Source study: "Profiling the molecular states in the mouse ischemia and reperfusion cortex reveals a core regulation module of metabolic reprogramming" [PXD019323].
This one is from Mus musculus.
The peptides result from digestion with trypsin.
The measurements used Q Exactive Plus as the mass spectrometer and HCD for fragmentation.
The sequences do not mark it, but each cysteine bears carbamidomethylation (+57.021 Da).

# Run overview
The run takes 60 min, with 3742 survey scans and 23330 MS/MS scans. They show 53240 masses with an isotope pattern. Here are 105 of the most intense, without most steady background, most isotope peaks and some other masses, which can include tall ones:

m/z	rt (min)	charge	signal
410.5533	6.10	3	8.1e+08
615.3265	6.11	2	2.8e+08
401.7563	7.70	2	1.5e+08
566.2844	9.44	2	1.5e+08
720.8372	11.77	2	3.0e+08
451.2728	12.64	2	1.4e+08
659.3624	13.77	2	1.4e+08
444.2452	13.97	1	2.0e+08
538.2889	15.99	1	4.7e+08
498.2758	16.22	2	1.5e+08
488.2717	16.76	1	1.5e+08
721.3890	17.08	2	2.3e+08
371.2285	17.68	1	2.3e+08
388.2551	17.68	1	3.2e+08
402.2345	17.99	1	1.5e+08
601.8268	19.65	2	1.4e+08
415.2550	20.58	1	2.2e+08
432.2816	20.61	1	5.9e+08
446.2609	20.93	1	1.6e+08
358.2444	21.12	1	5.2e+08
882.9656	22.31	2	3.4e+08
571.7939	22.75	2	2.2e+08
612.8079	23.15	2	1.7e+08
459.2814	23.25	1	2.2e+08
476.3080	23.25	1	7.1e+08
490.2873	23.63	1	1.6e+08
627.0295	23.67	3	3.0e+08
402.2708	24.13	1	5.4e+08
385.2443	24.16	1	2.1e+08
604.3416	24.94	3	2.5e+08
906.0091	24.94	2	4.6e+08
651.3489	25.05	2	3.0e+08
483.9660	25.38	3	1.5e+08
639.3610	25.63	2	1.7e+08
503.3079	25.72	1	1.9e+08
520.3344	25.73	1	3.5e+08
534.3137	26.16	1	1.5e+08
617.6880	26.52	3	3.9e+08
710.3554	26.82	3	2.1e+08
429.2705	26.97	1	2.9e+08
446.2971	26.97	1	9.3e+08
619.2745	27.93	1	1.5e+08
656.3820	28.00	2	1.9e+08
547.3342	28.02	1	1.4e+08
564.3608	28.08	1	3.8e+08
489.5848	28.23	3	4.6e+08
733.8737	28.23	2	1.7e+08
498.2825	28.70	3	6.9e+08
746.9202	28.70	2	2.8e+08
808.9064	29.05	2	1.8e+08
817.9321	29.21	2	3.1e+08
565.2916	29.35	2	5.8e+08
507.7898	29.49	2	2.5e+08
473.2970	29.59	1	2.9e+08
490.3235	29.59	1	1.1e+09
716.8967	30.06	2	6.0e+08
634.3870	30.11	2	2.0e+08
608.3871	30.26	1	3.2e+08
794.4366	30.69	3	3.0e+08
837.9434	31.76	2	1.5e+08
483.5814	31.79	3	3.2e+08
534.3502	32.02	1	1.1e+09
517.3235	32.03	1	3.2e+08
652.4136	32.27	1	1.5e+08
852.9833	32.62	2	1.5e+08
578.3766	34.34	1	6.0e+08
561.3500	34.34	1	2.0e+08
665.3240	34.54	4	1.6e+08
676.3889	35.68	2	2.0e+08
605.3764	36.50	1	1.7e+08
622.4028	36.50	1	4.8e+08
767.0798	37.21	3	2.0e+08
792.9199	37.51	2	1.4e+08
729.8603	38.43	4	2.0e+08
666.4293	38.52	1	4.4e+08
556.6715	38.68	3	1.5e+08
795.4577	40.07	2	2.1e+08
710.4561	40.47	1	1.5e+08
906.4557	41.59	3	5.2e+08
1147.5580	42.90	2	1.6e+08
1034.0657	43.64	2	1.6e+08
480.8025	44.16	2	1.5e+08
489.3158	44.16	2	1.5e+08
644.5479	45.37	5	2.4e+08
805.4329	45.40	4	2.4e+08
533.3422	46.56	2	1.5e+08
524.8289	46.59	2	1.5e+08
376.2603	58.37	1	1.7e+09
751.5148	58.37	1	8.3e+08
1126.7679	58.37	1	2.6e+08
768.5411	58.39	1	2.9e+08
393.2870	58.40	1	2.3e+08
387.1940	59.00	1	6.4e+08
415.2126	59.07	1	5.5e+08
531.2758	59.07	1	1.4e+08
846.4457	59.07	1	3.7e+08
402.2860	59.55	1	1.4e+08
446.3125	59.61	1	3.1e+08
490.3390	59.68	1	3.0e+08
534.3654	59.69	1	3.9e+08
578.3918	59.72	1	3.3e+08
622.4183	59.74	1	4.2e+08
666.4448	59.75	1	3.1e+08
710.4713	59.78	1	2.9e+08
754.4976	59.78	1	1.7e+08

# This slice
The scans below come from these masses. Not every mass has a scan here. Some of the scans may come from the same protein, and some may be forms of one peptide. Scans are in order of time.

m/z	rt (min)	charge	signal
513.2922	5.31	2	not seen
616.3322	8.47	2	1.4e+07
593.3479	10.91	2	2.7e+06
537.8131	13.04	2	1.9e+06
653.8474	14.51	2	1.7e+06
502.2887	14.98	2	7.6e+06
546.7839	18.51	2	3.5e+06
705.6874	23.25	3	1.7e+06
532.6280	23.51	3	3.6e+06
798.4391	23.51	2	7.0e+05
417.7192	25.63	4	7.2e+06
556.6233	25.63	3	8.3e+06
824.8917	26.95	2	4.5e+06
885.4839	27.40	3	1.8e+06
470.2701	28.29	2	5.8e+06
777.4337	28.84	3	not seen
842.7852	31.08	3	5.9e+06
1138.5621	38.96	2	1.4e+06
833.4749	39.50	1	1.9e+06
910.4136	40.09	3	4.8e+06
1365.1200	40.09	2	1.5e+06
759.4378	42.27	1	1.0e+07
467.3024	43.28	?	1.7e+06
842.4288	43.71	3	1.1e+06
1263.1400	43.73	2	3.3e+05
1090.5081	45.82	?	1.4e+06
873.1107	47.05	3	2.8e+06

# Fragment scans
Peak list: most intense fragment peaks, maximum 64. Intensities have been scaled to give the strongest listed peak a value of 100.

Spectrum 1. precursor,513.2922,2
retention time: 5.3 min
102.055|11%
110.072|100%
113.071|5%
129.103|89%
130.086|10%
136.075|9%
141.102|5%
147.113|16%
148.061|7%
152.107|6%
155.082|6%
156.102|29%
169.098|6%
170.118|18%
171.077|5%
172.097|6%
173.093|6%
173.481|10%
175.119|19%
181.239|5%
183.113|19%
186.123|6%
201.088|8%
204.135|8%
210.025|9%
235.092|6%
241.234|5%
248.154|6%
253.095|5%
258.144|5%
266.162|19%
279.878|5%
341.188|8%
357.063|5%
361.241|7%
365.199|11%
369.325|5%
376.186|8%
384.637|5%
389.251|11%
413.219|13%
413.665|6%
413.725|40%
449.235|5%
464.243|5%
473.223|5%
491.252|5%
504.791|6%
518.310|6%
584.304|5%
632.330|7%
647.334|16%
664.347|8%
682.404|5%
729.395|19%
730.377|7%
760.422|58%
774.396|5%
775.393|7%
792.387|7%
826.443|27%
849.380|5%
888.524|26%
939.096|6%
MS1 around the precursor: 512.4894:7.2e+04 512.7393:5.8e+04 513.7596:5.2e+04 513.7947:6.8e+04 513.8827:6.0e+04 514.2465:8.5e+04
Labelled peaks: y1 +R 175.119 | y2 +K(+86.04) 389.251 | y4 +EE 647.334 | y5 +L 760.422 | y6 +K 888.524 | b2 +HK 266.162 | b2-H2O 248.154 | internal EEK(+86.04) 473.223 | immonium E 102.055 | immonium H 110.072
Rank 1: HKLEEK(+86.04)R
Assignment confidence: probable, 90%

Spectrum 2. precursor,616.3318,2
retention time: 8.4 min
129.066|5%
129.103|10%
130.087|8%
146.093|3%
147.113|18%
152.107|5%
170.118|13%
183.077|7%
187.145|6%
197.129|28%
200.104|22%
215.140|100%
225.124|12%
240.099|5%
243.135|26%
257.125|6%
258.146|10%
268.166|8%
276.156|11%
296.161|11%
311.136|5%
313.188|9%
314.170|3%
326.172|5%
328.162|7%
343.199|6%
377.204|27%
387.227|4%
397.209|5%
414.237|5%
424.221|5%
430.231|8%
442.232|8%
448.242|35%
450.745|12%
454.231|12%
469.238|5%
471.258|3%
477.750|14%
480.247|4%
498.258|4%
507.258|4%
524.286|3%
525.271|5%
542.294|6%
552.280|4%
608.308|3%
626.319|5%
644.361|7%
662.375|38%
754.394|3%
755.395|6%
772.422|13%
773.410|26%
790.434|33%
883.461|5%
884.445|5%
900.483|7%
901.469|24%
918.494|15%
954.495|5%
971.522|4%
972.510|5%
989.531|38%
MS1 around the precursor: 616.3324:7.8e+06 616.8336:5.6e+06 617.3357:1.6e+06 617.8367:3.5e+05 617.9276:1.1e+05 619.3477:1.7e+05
Labelled peaks: y1 +K 147.113 | y2 +E 276.156 | y3 +T 377.204 | y4 +A 448.242 | y5 +K(+86.04) 662.375 | y6 +Q 790.434 | y7 +Q 918.494 | y8 +A 989.531 | b2 +EL 243.135 | b3 +A 314.170 | b4 +Q 442.232 | y1-H2O 129.103 | y1-NH3 130.087 | y2-H2O 258.146 | y4-H2O 430.231 | y5-H2O 644.361 | y6-H2O 772.422 | y6-NH3 773.410 | y7-H2O 900.483 | y7-NH3 901.469 | y7-H2O²⁺ 450.745 | y8-H2O 971.522 | y8-NH3 972.510 | b2-H2O 225.124 | b3-H2O 296.161 | b4-H2O 424.221 | b5-H2O 552.280 | a2 215.140 | a4 414.237 | internal AQ 200.104 | internal QQ 257.125 | internal LAQ 313.188 | internal AQQ 328.162 | internal QK(+86.04) 343.199 | internal K(+86.04)AT 387.227 | internal QQK(+86.04) 471.258 | internal AQQK(+86.04) 542.294
Rank 1: ELAQQK(+86.04)ATEK
Assignment confidence: probable, 90%

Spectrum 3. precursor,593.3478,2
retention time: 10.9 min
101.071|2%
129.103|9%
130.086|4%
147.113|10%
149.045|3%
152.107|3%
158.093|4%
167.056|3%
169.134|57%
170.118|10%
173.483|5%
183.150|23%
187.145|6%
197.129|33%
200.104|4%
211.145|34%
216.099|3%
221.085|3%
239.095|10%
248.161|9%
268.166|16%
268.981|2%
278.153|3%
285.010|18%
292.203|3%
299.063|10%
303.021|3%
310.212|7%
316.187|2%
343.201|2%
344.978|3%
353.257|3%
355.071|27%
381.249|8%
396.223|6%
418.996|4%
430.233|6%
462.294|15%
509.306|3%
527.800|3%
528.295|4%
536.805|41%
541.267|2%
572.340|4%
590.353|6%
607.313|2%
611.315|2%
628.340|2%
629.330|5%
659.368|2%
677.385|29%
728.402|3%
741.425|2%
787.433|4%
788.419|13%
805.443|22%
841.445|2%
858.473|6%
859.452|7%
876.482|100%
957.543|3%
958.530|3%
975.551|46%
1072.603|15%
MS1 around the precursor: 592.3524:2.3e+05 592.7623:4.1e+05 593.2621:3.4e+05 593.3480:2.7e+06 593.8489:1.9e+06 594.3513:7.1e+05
Labelled peaks: y1 +K 147.113 | y2 +T 248.161 | y3 +K(+86.04) 462.294 | y4 +Q 590.353 | y5 +S 677.385 | y6 +Q 805.443 | y7 +A 876.482 | y8 +V 975.551 | y9 +P 1072.603 | y9²⁺ 536.805 | b2 +LP 211.145 | b3 +V 310.212 | b4 +A 381.249 | b5 +Q 509.306 | y1-H2O 129.103 | y1-NH3 130.086 | y4-H2O 572.340 | y5-H2O 659.368 | y6-H2O 787.433 | y6-NH3 788.419 | y7-H2O 858.473 | y7-NH3 859.452 | y7-NH3²⁺ 430.233 | y8-H2O 957.543 | y8-NH3 958.530 | y9-H2O²⁺ 527.800 | y9-NH3²⁺ 528.295 | b3-H2O 292.203 | a2 183.150 | a4 353.257 | internal PV-CO 169.134 | internal PV 197.129 | internal AQ 200.104 | internal QS 216.099 | internal PVA 268.166 | internal K(+86.04)T 316.187 | internal QK(+86.04) 343.201 | internal PVAQ 396.223 | internal PVAQSQ 611.315 | immonium Q 101.071
Rank 1: LPVAQSQK(+86.04)TK
Assignment confidence: probable, 90%

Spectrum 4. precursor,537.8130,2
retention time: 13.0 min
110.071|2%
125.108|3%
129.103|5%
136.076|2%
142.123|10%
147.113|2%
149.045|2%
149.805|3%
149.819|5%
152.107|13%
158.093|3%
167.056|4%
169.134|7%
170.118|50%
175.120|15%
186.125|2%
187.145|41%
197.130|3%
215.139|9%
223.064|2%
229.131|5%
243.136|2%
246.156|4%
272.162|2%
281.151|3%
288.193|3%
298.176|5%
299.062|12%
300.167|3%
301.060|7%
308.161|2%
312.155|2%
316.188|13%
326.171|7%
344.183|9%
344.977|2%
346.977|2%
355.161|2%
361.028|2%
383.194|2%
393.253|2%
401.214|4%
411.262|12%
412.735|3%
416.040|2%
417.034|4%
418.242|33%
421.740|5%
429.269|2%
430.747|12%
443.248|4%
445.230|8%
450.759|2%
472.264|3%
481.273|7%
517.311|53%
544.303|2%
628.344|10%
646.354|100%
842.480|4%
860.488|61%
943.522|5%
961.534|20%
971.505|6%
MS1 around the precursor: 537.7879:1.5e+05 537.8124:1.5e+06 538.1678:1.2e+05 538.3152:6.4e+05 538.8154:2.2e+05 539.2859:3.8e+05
Labelled peaks: y1 +R 175.120 | y2 +A 246.156 | y4 +TA 418.242 | y5 +V 517.311 | y6 +E 646.354 | y7 +K(+86.04) 860.488 | y7²⁺ 430.747 | y8 +T 961.534 | y8²⁺ 481.273 | b2 +LT 215.139 | b3 +K(+86.04) 429.269 | b8²⁺ 450.759 | y1-NH3 158.093 | y2-NH3 229.131 | y3-NH3 300.167 | y4-NH3 401.214 | y6-H2O 628.344 | y7-H2O 842.480 | y7-H2O²⁺ 421.740 | y8-H2O 943.522 | y8-H2O²⁺ 472.264 | b2-H2O 197.130 | b3-H2O 411.262 | a2 187.145 | internal VTA 272.162 | internal TK(+86.04)-CO 288.193 | internal TK(+86.04)-H2O 298.176 | internal TK(+86.04) 316.188 | internal K(+86.04)E-H2O 326.171 | internal K(+86.04)E 344.183 | internal K(+86.04)EV 443.248 | internal TK(+86.04)E 445.230 | internal TK(+86.04)EV 544.303
Rank 1: LTK(+86.04)EVTAAR
Assignment confidence: probable, 90%

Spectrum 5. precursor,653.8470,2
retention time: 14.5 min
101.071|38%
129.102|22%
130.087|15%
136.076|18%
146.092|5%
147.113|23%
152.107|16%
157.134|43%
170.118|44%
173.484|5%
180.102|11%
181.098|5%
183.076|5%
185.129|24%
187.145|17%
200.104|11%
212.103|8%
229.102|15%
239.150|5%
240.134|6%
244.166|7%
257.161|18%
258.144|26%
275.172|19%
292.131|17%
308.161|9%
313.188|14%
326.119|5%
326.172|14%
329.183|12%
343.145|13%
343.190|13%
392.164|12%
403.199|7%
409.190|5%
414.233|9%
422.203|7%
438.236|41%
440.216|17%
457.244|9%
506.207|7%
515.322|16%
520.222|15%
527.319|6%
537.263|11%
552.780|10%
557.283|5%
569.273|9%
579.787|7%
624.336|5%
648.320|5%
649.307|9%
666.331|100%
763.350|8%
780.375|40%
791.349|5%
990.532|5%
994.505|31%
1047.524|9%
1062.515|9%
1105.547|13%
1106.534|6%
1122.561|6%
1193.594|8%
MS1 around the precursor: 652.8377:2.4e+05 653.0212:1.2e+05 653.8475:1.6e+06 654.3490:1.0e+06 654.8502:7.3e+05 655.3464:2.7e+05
Labelled peaks: y1 +K 147.113 | y2 +Q 275.172 | y3 +Y 438.236 | y4 +M 569.273 | y5 +P 666.331 | y6 +N 780.375 | y7 +K(+86.04) 994.505 | y8 +Q 1122.561 | y9 +A 1193.594 | b2 +LA 185.129 | b3 +Q 313.188 | b4 +K(+86.04) 527.319 | y1-H2O 129.102 | y1-NH3 130.087 | y2-H2O 257.161 | y2-NH3 258.144 | y5-NH3 649.307 | y6-NH3 763.350 | y8-NH3 1105.547 | b5-NH3 624.336 | a2 157.134 | internal AQ 200.104 | internal NP 212.103 | internal PM 229.102 | internal YQ 292.131 | internal K(+86.04)N 329.183 | internal NPM 343.145 | internal PMY 392.164 | internal AQK(+86.04) 414.233 | internal QK(+86.04)N 457.244 | internal NPMY 506.207 | internal PMYQ 520.222 | immonium Q 101.071 | immonium Y 136.076
Rank 1: LAQK(+86.04)NPMYQK
Assignment confidence: probable, 90%

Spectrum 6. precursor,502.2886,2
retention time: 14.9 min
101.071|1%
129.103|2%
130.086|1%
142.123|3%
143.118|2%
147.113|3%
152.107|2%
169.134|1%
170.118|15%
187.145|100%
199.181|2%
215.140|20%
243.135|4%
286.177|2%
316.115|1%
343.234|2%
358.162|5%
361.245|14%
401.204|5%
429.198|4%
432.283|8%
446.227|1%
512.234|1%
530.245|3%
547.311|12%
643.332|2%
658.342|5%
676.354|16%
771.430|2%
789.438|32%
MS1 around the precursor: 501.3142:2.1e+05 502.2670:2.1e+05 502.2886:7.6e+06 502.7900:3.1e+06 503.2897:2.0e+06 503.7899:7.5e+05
Labelled peaks: y1 +K 147.113 | y2 +K(+86.04) 361.245 | y3 +A 432.283 | y4 +D 547.311 | y5 +E 676.354 | y6 +I 789.438 | b2 +TI 215.140 | b6 643.332 | y1-H2O 129.103 | y1-NH3 130.086 | y2-H2O 343.234 | y5-H2O 658.342 | y6-H2O 771.430 | a2 187.145 | internal IE 243.135 | internal AK(+86.04) 286.177 | internal EDA 316.115 | internal IED 358.162 | internal DAK(+86.04) 401.204 | internal IEDA 429.198 | internal EDAK(+86.04) 530.245
Rank 1: TIIEDAK(+86.04)K
Assignment confidence: probable, 90%

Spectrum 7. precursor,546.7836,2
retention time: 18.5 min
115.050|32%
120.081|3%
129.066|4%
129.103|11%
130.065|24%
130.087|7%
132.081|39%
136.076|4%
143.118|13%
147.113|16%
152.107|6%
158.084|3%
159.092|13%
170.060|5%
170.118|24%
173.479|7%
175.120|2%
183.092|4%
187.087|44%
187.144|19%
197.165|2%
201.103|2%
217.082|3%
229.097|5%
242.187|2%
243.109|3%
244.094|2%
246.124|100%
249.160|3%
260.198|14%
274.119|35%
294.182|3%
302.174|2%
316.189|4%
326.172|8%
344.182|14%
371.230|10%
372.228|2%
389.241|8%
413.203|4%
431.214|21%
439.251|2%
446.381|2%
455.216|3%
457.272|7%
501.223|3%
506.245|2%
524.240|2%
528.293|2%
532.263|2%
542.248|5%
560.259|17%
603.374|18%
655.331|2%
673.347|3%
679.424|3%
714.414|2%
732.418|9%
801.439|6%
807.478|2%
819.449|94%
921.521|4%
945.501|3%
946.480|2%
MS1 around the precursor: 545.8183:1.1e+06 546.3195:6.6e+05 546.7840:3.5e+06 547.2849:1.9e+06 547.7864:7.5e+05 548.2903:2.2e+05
Labelled peaks: y1 +K 147.113 | y2 +L 260.198 | y3 +E 389.241 | y4 +K(+86.04) 603.374 | y5 +E 732.418 | y6 +S 819.449 | b2 +SW 274.119 | y1-H2O 129.103 | y1-NH3 130.087 | y2-H2O 242.187 | y3-H2O 371.230 | y6-H2O 801.439 | a2 246.124 | internal SE 217.082 | internal EK(+86.04)-CO 316.189 | internal EK(+86.04)-H2O 326.172 | internal EK(+86.04) 344.182 | internal SEK(+86.04)-H2O 413.203 | internal SEK(+86.04) 431.214 | internal SEK(+86.04)E 560.259 | immonium W 159.092
Rank 1: SWSEK(+86.04)ELK
Assignment confidence: probable, 90%

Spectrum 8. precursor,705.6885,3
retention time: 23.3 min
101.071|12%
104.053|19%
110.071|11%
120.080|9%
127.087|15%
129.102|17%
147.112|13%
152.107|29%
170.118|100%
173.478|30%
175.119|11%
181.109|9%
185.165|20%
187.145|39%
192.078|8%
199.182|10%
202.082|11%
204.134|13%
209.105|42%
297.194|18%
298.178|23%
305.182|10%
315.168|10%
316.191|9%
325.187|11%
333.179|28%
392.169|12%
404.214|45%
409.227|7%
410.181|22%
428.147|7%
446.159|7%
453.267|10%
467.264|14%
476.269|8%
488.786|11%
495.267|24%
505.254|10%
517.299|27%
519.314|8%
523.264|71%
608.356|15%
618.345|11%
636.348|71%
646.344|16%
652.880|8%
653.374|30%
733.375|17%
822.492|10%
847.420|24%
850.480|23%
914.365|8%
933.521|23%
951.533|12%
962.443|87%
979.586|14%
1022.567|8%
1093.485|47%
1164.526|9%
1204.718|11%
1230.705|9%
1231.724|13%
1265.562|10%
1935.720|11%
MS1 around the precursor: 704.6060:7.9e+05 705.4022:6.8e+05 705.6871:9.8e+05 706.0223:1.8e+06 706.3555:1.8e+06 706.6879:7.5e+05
Labelled peaks: y1 +K 147.112 | y3 +GE 333.179 | y4 +A 404.214 | y5 +I 517.299 | y6 +E 646.344 | y7 +S 733.375 | y8 +N 847.420 | y9 +D 962.443 | y10 +M 1093.485 | y11 +A 1164.526 | y12 +T 1265.562 | b2 +AH 209.105 | b4 +SN 410.181 | b5 +I 523.264 | b6 +L 636.348 | b7 +K(+86.04) 850.480 | b8 +T 951.533 | b8²⁺ 476.269 | b9 +A 1022.567 | y1-H2O 129.102 | y3-H2O 315.168 | b4-H2O 392.169 | b5-H2O 505.254 | b6-H2O 618.345 | b8-H2O 933.521 | b8-H2O²⁺ 467.264 | a2 181.109 | a5 495.267 | a6 608.356 | internal SN 202.082 | immonium M 104.053 | immonium H 110.071
Rank 1: AHSNILK(+86.04)TAMDNSEIAGEK
Assignment confidence: probable, 90%

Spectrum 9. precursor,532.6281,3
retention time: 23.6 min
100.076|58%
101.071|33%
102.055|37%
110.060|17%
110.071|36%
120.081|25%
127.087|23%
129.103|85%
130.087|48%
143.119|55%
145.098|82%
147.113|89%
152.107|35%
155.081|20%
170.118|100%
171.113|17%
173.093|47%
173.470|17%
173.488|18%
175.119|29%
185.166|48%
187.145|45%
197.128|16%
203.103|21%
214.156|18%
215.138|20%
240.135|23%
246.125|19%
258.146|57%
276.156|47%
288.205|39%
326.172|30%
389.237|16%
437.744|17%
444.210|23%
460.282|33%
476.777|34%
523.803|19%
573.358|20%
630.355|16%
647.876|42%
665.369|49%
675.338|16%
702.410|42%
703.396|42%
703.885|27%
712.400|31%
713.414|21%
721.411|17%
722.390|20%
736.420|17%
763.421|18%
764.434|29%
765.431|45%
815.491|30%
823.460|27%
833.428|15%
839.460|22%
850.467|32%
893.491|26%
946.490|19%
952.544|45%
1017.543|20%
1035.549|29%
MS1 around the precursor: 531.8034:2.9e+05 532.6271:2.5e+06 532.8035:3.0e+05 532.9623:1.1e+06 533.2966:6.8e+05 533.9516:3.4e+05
Labelled peaks: y1 +K 147.113 | y2 +E 276.156 | y3 +L 389.237 | y4 +A 460.282 | y5 +L 573.358 | y6 +E 702.410 | y7 +I 815.491 | y8 +H 952.544 | y8²⁺ 476.777 | y10²⁺ +K(+86.04)Q 647.876 | y11²⁺ +E 712.400 | b2 +AT 173.093 | y1-H2O 129.103 | y1-NH3 130.087 | y2-H2O 258.146 | y11-H2O²⁺ 703.396 | y11-NH3²⁺ 703.885 | b2-H2O 155.081 | a2 145.098 | immonium Q 101.071 | immonium E 102.055 | immonium H 110.071
Rank 1: ATEK(+86.04)QHIELALEK
Assignment confidence: probable, 90%

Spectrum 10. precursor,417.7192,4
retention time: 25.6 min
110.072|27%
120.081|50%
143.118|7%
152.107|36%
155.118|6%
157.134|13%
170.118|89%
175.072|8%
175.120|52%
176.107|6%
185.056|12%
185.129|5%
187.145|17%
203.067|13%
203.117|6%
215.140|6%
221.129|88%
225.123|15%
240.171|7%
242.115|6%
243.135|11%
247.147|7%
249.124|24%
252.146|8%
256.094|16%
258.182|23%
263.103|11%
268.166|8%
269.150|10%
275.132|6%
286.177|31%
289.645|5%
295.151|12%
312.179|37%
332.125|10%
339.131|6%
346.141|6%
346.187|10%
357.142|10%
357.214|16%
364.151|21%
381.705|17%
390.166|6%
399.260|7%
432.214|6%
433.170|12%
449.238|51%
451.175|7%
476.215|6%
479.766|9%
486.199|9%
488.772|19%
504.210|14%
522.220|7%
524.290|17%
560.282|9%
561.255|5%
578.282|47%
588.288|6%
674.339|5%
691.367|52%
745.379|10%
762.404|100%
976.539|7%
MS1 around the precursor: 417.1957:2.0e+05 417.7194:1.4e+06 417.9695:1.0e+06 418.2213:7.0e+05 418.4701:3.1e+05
Labelled peaks: y1 +R 175.120 | y2 +H 312.179 | y3 +H 449.238 | y3²⁺ 225.123 | y4 +E 578.282 | y4²⁺ 289.645 | y5 +L 691.367 | y5²⁺ 346.187 | y6 +A 762.404 | y6²⁺ 381.705 | y7 +K(+86.04) 976.539 | y7²⁺ 488.772 | y8²⁺ +A 524.290 | b2 +TF 249.124 | b3 +D 364.151 | b5 +SA 522.220 | y2-NH3 295.151 | y3-NH3 432.214 | y4-NH3 561.255 | y5-NH3 674.339 | y6-NH3 745.379 | y7-H2O²⁺ 479.766 | b3-H2O 346.141 | b4-H2O 433.170 | b5-H2O 504.210 | a2 221.129 | internal AL-CO 157.134 | internal DS-CO 175.072 | internal DS-H2O 185.056 | internal AL 185.129 | internal DS 203.067 | internal LE-CO 215.140 | internal LE 243.135 | internal AK(+86.04)-CO 258.182 | internal FD 263.103 | internal AK(+86.04) 286.177 | internal AK(+86.04)A 357.214 | internal K(+86.04)AL 399.260 | immonium H 110.072 | immonium F 120.081
Rank 1: TFDSAVAK(+86.04)ALEHHR
Assignment confidence: probable, 90%

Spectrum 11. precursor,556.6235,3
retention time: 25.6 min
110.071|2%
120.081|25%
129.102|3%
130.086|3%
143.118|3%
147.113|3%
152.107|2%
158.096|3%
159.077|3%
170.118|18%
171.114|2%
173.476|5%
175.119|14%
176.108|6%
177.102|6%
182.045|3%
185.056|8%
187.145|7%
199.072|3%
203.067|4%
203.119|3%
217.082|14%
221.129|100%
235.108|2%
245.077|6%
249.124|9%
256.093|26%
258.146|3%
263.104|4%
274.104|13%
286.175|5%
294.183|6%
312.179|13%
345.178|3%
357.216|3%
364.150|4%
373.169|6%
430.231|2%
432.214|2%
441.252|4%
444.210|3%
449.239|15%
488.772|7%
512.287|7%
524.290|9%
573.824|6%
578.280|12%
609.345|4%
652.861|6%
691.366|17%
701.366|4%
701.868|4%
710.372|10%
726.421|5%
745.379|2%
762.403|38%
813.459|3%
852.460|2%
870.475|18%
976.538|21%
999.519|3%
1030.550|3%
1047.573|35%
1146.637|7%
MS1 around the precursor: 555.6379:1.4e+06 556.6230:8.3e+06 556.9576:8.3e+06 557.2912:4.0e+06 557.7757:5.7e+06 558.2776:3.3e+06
The same neutral mass as scan 10, at another charge and at about the same time. The peaks in common include that scan's y2, y3, y4, y5, y6, y7, y7²⁺ and y8²⁺.
Labelled peaks: y1 +R 175.119 | y2 +H 312.179 | y3 +H 449.239 | y4 +E 578.280 | y5 +L 691.366 | y6 +A 762.403 | y7 +K(+86.04) 976.538 | y7²⁺ 488.772 | y8 +A 1047.573 | y8²⁺ 524.290 | y9 +V 1146.637 | y9²⁺ 573.824 | y10²⁺ +A 609.345 | y11²⁺ +S 652.861 | y12²⁺ +D 710.372 | b2 +TF 249.124 | b3 +D 364.150 | y3-NH3 432.214 | y6-NH3 745.379 | y8-NH3 1030.550 | y12-H2O²⁺ 701.366 | a2 221.129 | internal AV-CO 143.118 | internal SA 159.077 | internal AV 171.114 | internal DS-H2O 185.056 | internal DS 203.067 | internal FD-CO 235.108 | internal DSA-H2O 256.093 | internal SAV 258.146 | internal FD 263.104 | internal DSA 274.104 | internal AK(+86.04) 286.175 | internal AK(+86.04)A 357.216 | immonium H 110.071 | immonium F 120.081 | y12-H2O²⁺+i 701.868
Rank 1: TFDSAVAK(+86.04)ALEHHR
Assignment confidence: probable, 90%

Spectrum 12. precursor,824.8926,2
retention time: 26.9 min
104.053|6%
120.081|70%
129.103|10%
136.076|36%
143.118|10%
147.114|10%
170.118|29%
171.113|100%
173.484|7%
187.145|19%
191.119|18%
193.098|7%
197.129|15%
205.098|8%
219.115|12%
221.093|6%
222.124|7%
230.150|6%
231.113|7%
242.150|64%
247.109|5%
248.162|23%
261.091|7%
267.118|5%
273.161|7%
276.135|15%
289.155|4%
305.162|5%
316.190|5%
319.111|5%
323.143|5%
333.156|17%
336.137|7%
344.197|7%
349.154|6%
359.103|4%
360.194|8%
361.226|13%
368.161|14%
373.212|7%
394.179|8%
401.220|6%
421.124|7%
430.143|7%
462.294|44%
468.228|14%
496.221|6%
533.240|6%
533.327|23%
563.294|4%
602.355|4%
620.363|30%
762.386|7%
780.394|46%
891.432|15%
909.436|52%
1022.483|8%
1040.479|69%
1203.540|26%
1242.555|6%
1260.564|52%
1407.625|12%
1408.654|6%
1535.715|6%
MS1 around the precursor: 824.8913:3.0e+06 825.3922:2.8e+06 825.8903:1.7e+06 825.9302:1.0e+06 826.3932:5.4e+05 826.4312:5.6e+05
Labelled peaks: y1 +K 147.114 | y2 +T 248.162 | y3 +K(+86.04) 462.294 | y4 +A 533.327 | y5 +S 620.363 | y6 +C 780.394 | y7 +E 909.436 | y8 +M 1040.479 | y9 +Y 1203.540 | y10 +G 1260.564 | y11 +F 1407.625 | b2 +IG 171.113 | b3 +A 242.150 | y1-H2O 129.103 | y2-H2O 230.150 | y5-H2O 602.355 | y6-H2O 762.386 | y7-H2O 891.432 | y10-H2O 1242.555 | a2 143.118 | internal AF-CO 191.119 | internal GY-CO 193.098 | internal FG 205.098 | internal AF 219.115 | internal GY 221.093 | internal ME 261.091 | internal GAF 276.135 | internal K(+86.04)T 316.190 | internal CSA 319.111 | internal GAFG 333.156 | internal FGY 368.161 | internal SAK(+86.04) 373.212 | internal MEC 421.124 | internal CSAK(+86.04) 533.240 | immonium M 104.053 | immonium F 120.081 | immonium Y 136.076
Rank 1: IGAFGYMECSAK(+86.04)TK
Assignment confidence: probable, 90%

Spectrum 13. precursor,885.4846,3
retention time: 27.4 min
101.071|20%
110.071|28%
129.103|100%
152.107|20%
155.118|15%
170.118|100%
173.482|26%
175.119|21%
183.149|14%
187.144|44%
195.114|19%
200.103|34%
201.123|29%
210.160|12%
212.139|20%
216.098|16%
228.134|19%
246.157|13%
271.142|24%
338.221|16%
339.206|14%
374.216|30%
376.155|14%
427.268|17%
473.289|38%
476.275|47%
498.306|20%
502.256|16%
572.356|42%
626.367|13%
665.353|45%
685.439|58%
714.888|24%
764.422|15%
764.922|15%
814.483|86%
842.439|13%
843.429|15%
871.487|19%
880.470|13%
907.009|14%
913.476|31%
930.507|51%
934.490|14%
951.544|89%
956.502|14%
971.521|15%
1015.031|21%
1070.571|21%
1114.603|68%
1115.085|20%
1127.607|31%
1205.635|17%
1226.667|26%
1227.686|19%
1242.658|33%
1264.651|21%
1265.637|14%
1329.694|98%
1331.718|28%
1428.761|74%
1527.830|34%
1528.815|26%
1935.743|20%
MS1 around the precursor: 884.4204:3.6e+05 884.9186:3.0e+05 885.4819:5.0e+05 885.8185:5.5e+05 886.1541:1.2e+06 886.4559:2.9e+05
Labelled peaks: y1 +R 175.119 | y2 +A 246.157 | y3 +Q 374.216 | y4 +V 473.289 | y5 +V 572.356 | y6 +L 685.439 | y7 +E 814.483 | y8 +H 951.544 | y8²⁺ 476.275 | y9 +Y 1114.603 | y10 +Q 1242.658 | y11 +S 1329.694 | y11²⁺ 665.353 | y12 +V 1428.761 | y12²⁺ 714.888 | y13 +V 1527.830 | y13²⁺ 764.422 | y14²⁺ +K(+86.04) 871.487 | y15²⁺ +A 907.009 | y16²⁺ +E 971.521 | y17²⁺ +S 1015.031 | b4 427.268 | b5 +A 498.306 | b6 +Q 626.367 | b8 +SE 842.439 | b9 +A 913.476 | b10 +K(+86.04) 1127.607 | b11 +V 1226.667 | y18-NH3²⁺ 1070.571 | y21-NH3²⁺ 1205.635 | b2-H2O 210.160 | b3-H2O 338.221 | b3-NH3 339.206 | internal QA 200.103 | internal QS 216.098 | internal VQ 228.134 | internal QAA 271.142 | internal SEAK(+86.04) 502.256 | immonium Q 101.071 | immonium H 110.071 | y13²⁺+i 764.922
Rank 1: KVQAAQSEAK(+86.04)VVSQYHELVVQAR
Assignment confidence: probable, 90%

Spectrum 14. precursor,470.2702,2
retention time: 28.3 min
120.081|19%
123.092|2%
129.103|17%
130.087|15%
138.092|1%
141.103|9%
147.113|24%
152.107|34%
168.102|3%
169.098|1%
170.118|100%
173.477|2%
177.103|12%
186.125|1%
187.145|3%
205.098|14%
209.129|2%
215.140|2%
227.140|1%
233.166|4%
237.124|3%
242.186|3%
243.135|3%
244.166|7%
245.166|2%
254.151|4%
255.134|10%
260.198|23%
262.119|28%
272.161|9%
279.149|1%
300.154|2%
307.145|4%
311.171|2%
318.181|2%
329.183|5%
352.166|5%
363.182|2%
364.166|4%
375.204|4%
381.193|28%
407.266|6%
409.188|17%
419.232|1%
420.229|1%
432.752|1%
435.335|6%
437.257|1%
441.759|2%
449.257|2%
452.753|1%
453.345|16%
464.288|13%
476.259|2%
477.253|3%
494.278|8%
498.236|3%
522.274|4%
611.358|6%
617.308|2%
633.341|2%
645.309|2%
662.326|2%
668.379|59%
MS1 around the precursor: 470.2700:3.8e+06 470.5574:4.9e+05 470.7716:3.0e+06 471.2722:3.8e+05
Labelled peaks: y1 +K 147.113 | y2 +I 260.198 | y3 +F 407.266 | y4 +G 464.288 | y5 +F 611.358 | y6 +G 668.379 | y7²⁺ +K(+86.04) 441.759 | b2 +GK(+86.04) 272.161 | b3 +G 329.183 | y1-H2O 129.103 | y1-NH3 130.087 | y2-H2O 242.186 | b2-H2O 254.151 | b2-NH3 255.134 | b3-H2O 311.171 | b6-H2O 662.326 | a2 244.166 | internal GFG 262.119 | internal GFI 318.181 | internal FGF 352.166 | internal GFGF 409.188 | internal K(+86.04)GF 419.232 | immonium F 120.081
Rank 1: GK(+86.04)GFGFIK
Assignment confidence: probable, 90%

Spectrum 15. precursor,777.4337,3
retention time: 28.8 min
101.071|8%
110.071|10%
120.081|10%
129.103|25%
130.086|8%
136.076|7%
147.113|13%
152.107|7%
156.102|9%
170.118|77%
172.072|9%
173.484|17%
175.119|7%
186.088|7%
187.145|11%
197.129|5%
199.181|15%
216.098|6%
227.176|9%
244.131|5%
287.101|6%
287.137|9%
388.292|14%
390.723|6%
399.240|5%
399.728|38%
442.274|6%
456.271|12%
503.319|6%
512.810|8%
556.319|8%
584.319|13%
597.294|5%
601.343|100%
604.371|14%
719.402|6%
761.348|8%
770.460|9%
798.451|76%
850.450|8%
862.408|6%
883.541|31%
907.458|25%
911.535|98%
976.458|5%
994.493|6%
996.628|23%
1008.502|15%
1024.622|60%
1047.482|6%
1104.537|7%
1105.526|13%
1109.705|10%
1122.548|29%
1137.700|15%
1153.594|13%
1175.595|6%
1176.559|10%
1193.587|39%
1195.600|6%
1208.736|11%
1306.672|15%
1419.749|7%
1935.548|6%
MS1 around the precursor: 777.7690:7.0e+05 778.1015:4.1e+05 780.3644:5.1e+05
Labelled peaks: y1 +R 175.119 | y8 1024.622 | y8²⁺ 512.810 | y9 +I 1137.700 | b11 1193.587 | b12 +I 1306.672 | b11-NH3 1176.559 | immonium Q 101.071 | immonium F 120.081
Rank 1: FTGDTLAM(+15.99)LLNIPPQK(+72.02)TLLR
Assignment confidence: possible, 40%

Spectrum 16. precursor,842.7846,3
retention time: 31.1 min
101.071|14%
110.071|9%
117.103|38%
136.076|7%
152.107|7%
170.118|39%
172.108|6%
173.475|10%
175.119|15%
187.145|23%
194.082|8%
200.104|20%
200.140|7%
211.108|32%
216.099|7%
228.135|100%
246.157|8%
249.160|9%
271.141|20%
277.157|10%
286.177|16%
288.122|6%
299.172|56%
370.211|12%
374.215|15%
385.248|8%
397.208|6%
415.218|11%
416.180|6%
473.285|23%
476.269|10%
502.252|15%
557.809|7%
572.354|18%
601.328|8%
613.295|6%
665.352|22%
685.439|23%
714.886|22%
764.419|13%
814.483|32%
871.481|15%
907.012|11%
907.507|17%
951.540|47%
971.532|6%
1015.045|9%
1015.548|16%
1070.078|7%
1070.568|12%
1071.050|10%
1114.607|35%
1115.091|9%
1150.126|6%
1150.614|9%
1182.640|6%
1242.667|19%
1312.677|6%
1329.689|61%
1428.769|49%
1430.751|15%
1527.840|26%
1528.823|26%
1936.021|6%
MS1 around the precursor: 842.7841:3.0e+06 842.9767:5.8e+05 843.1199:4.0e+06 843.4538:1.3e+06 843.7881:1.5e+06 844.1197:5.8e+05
Relative to scan 13, this peptide measures about 128.10 Da lighter. Shared peaks include that scan's y12, y12²⁺, y13, y13²⁺, y14²⁺, y15²⁺, y16²⁺ and y17²⁺. Shifted by that mass: scan 13's b4 to 299.172 (b3 here), b5 to 370.211 (b4 here).
Labelled peaks: y1 +R 175.119 | y2 +A 246.157 | y3 +Q 374.215 | y4 +V 473.285 | y5 +V 572.354 | y6 +L 685.439 | y7 +E 814.483 | y8 +H 951.540 | y8²⁺ 476.269 | y9 +Y 1114.607 | y9²⁺ 557.809 | y10 +Q 1242.667 | y11 +S 1329.689 | y11²⁺ 665.352 | y12 +V 1428.769 | y12²⁺ 714.886 | y13 +V 1527.840 | y13²⁺ 764.419 | y14²⁺ +K(+86.04) 871.481 | y15²⁺ +A 907.012 | y16²⁺ +E 971.532 | y17²⁺ +S 1015.045 | b2 +VQ 228.135 | b3 +A 299.172 | b4 +A 370.211 | y11-NH3 1312.677 | y18-H2O²⁺ 1070.078 | y18-NH3²⁺ 1070.568 | b2-NH3 211.108 | a2 200.140 | internal QA-CO 172.108 | internal QA 200.104 | internal QS 216.099 | internal QAA 271.141 | internal AK(+86.04) 286.177 | internal SEA 288.122 | internal AK(+86.04)V 385.248 | internal EAK(+86.04)-H2O 397.208 | internal EAK(+86.04) 415.218 | internal AQSE 416.180 | internal SEAK(+86.04) 502.252 | immonium Q 101.071 | immonium H 110.071 | immonium Y 136.076 | y15²⁺+i 907.507 | y17²⁺+i 1015.548
Rank 1: VQAAQSEAK(+86.04)VVSQYHELVVQAR
Assignment confidence: probable, 90%

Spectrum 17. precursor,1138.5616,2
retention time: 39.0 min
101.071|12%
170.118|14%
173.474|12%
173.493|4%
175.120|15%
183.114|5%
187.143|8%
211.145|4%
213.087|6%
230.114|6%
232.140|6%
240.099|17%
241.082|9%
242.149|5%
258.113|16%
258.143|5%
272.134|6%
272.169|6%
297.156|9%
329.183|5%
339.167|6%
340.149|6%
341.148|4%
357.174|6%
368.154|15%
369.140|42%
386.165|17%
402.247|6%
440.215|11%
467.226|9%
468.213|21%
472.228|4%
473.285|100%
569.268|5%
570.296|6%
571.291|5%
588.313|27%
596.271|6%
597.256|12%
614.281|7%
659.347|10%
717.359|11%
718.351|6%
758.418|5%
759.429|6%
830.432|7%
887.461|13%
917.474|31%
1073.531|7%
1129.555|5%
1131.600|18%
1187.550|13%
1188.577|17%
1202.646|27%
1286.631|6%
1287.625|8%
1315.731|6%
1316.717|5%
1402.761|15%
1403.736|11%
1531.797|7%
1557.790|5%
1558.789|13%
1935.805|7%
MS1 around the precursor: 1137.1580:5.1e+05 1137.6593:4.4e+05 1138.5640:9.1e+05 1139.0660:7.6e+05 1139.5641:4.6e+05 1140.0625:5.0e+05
Labelled peaks: y1 +R 175.120 | y3 +LN 402.247 | y4 +A 473.285 | y5 +D 588.313 | y6 +E 717.359 | y7 +L 830.432 | y8 +S 917.474 | y9 +K(+86.04) 1131.600 | y10 +A 1202.646 | y11 +L 1315.731 | y12 +S 1402.761 | y13 +E 1531.797 | b2 +QE 258.113 | b3 +Q 386.165 | b5 +VE 614.281 | y2-NH3 272.134 | y5-H2O 570.296 | y5-NH3 571.291 | b2-H2O 240.099 | b2-NH3 241.082 | b3-H2O 368.154 | b3-NH3 369.140 | b4-H2O 467.226 | b4-NH3 468.213 | b5-H2O 596.271 | b5-NH3 597.256 | a1 101.071 | a2 230.114 | parent-H2O²⁺ 1129.555
Rank 1: QEQVEMESLAK(+86.04)SLEDALNR
Assignment confidence: probable, 90%

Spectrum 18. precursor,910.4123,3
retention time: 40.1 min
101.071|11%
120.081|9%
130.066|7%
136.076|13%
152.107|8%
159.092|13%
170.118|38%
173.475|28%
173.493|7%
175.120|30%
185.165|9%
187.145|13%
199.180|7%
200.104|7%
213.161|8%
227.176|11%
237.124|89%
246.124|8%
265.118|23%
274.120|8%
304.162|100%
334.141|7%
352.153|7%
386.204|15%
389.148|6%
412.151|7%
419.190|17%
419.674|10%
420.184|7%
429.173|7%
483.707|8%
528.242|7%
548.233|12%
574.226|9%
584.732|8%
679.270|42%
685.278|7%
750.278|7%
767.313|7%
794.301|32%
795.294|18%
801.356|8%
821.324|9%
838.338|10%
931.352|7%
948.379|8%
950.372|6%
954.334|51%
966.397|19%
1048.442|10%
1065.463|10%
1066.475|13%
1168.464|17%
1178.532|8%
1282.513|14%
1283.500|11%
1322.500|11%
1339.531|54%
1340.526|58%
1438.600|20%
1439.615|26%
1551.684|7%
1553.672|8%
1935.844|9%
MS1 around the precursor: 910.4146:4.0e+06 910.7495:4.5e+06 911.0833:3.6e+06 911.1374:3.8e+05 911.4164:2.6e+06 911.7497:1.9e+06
Labelled peaks: y1 +R 175.120 | y2 +E 304.162 | y3 +D 419.190 | y4 +E 548.233 | y5 +M 679.270 | y6 +D 794.301 | y7 +C 954.334 | y8 +K(+86.04) 1168.464 | y8²⁺ 584.732 | y9 +N 1282.513 | y10 +G 1339.531 | y11 +V 1438.600 | y12 +L 1551.684 | b2 +TY 265.118 | b3 +S 352.153 | b7 838.338 | b8 +Q 966.397 | b9 +V 1065.463 | y10-NH3 1322.500 | b3-H2O 334.141 | b6-NH3 750.278 | b8-H2O 948.379 | b9-NH3 1048.442 | a2 237.124 | internal VL-CO 185.165 | internal LL-CO 199.180 | internal AQ 200.104 | internal VL 213.161 | internal LL 227.176 | internal SW-CO 246.124 | internal SW 274.120 | internal GNK(+86.04) 386.204 | internal SWD 389.148 | internal DNAQ 429.173 | immonium Q 101.071 | immonium Y 136.076 | immonium W 159.092 | y10+i 1340.526 | y11+i 1439.615
Rank 1: TYSWDNAQVLLVGNK(+86.04)CDMEDER
Assignment confidence: probable, 90%

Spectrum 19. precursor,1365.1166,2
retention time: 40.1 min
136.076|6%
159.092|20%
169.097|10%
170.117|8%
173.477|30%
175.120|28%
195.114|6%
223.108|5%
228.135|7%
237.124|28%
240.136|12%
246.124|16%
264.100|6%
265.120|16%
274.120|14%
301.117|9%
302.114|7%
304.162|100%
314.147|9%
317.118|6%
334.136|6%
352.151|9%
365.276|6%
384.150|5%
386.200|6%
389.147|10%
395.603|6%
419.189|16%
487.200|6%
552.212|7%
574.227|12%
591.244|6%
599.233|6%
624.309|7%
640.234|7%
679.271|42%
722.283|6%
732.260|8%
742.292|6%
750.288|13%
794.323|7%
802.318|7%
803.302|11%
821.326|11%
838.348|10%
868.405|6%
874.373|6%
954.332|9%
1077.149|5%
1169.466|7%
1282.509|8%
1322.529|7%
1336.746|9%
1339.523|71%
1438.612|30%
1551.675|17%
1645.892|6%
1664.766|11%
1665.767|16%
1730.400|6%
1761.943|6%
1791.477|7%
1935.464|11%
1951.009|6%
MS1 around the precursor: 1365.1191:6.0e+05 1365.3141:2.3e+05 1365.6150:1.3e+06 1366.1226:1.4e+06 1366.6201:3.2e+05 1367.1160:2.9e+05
The same neutral mass as scan 18, at another charge and at about the same time. Shared peaks include scan 18's y2, y3, y5, y7, y9, y10, y11 and y12.
Labelled peaks: y1 +R 175.120 | y2 +E 304.162 | y3 +D 419.189 | y5 +ME 679.271 | y7 +CD 954.332 | y9 +NK(+86.04) 1282.509 | y10 +G 1339.523 | y11 +V 1438.612 | y12 +L 1551.675 | y13 +L 1664.766 | b2 +TY 265.120 | b3 +S 352.151 | b7 838.348 | b3-H2O 334.136 | a2 237.124 | internal QV 228.135 | internal SW-CO 246.124 | internal SW 274.120 | internal DNA 301.117 | internal WD 302.114 | internal NAQ 314.147 | internal SWD 389.147 | internal YSWD 552.212 | immonium Y 136.076 | immonium W 159.092 | y13+i 1665.767
Rank 1: TYSWDNAQVLLVGNK(+86.04)CDMEDER
Assignment confidence: probable, 85%

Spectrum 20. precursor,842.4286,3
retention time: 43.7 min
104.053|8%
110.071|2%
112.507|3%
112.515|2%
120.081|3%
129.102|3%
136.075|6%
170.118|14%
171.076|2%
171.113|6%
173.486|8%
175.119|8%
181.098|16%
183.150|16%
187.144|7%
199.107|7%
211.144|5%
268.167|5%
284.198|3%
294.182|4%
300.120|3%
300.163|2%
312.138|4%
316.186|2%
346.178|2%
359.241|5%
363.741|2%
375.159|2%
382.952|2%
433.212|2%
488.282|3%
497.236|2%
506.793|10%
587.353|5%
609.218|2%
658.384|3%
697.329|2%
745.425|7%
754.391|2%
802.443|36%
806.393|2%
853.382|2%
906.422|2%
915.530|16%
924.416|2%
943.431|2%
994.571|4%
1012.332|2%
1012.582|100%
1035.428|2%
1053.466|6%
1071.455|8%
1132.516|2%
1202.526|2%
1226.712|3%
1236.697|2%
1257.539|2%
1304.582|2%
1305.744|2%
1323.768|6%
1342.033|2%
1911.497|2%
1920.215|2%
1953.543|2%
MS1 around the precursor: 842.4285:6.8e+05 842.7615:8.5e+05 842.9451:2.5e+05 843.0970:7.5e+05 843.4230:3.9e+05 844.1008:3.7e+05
Labelled peaks: y1 +R 175.119 | y3 +AI 359.241 | y4 +E 488.282 | y5 +V 587.353 | y5²⁺ 294.182 | y6 +A 658.384 | y7 +S 745.425 | y8 +G 802.443 | y9 +L 915.530 | y10 +P 1012.582 | y10²⁺ 506.793 | y12 +TI 1226.712 | y13 +P 1323.768 | b5 697.329 | b9 1071.455 | b10 +M 1202.526 | y10-H2O 994.571 | y13-H2O 1305.744 | b7-H2O 853.382 | b8-H2O 924.416 | b9-H2O 1053.466 | internal LG 171.113 | internal PT-H2O 181.098 | internal IP-CO 183.150 | internal PT 199.107 | internal IP 211.144 | internal PLG 268.167 | internal K(+86.04)T 316.186 | internal MK(+86.04) 346.178 | internal SMK(+86.04) 433.212 | immonium M 104.053 | immonium Y 136.075
Rank 1: YSMK(+86.04)TSSAEMPTIPLGSAVEAIR
Assignment confidence: probable, 85%

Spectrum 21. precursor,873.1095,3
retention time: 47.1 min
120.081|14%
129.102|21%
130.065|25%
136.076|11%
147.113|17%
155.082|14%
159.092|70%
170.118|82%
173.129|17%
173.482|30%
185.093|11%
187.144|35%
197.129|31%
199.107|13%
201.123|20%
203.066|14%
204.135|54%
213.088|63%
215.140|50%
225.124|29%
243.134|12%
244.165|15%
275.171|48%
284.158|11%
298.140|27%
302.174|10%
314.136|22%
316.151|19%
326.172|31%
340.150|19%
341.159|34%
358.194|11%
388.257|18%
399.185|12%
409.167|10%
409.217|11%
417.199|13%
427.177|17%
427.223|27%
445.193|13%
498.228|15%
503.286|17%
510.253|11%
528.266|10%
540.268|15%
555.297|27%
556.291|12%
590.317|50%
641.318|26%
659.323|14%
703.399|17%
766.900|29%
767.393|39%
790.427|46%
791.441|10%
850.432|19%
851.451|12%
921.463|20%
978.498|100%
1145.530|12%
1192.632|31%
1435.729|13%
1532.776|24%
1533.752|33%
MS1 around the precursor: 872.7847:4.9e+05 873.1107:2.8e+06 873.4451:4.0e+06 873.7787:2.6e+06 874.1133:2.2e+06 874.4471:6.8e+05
Labelled peaks: y1 +K 147.113 | y2 +G 204.135 | y3 +A 275.171 | y4 +L 388.257 | y5 +D 503.286 | y6 +S 590.317 | y7 +I 703.399 | y8 +S 790.427 | y9 +M 921.463 | y10 +G 978.498 | y11 +K(+86.04) 1192.632 | y13 +GW 1435.729 | y14 +P 1532.776 | y14²⁺ 766.900 | b2 +EL 243.134 | b4 +DS 445.193 | b6 +IT 659.323 | y1-H2O 129.102 | b2-H2O 225.124 | b3-H2O 340.150 | b4-H2O 427.177 | b5-H2O 540.268 | b6-H2O 641.318 | a2 215.140 | a4 417.199 | internal PG 155.082 | internal SI-CO 173.129 | internal PD-CO 185.093 | internal TP 199.107 | internal SI 201.123 | internal DS 203.066 | internal PD 213.088 | internal SIT-H2O 284.158 | internal LDS-H2O 298.140 | internal SIT 302.174 | internal TPD 314.136 | internal LDS 316.151 | internal PDI 326.172 | internal PGW 341.159 | internal PGWK(+86.04) 555.297 | immonium W 159.092
Rank 1: ELDSITPDITPGWK(+86.04)GMSISDLAGK
Assignment confidence: probable, 90%

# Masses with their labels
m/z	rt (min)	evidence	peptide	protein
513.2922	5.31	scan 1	HKLEEK(+86.04)R	Immt
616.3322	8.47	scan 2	ELAQQK(+86.04)ATEK	Immt
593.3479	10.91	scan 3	LPVAQSQK(+86.04)TK	Immt
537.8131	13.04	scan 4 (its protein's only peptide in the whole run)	LTK(+86.04)EVTAAR	Prpf19 (rests on one peptide)
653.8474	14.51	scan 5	LAQK(+86.04)NPMYQK	Sfpq
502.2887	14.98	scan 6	TIIEDAK(+86.04)K	Immt
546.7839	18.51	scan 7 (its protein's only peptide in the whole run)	SWSEK(+86.04)ELK	Celf2 (rests on one peptide)
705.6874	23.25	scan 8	AHSNILK(+86.04)TAMDNSEIAGEK	Immt
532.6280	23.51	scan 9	ATEK(+86.04)QHIELALEK	Immt
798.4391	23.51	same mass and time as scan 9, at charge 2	ATEK(+86.04)QHIELALEK	Immt
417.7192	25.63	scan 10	TFDSAVAK(+86.04)ALEHHR	Immt
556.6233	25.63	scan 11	TFDSAVAK(+86.04)ALEHHR	Immt
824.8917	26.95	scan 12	IGAFGYMECSAK(+86.04)TK	Rhoa
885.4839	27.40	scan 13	KVQAAQSEAK(+86.04)VVSQYHELVVQAR	Immt
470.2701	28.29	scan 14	GK(+86.04)GFGFIK	Sfpq
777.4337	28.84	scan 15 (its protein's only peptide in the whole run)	FTGDTLAM(+15.99)LLNIPPQK(+72.02)TLLR (only a guess)	Ppfibp2, if the peptide is right (rests on one peptide)
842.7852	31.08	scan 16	VQAAQSEAK(+86.04)VVSQYHELVVQAR	Immt
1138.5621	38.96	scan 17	QEQVEMESLAK(+86.04)SLEDALNR	Immt
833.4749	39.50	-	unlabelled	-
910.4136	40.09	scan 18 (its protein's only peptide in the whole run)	TYSWDNAQVLLVGNK(+86.04)CDMEDER	Rab3a (rests on one peptide)
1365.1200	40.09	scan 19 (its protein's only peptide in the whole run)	TYSWDNAQVLLVGNK(+86.04)CDMEDER	Rab3a (rests on one peptide)
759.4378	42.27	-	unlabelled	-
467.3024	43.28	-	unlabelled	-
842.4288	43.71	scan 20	YSMK(+86.04)TSSAEMPTIPLGSAVEAIR	Immt
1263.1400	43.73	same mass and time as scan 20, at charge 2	YSMK(+86.04)TSSAEMPTIPLGSAVEAIR	Immt
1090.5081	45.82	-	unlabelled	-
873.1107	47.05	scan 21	ELDSITPDITPGWK(+86.04)GMSISDLAGK	Immt

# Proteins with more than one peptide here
- Scans 1, 2, 3, 6, 8, 9, 10, 11, 13, 16, 17, 20 and 21: 12 peptides of MICOS complex subunit Mic60 (Immt, Q8CAQ8). These scans cover residues 123-132, 211-229, 250-268, 306-313, 343-365, 371-394, 417-456 and 577-599 of its 757 residues.
- Scans 5 and 14: 2 peptides of Splicing factor, proline- and glutamine-rich (Sfpq, Q8VIJ6). These scans cover residues 323-330 and 455-464 of its 699 residues.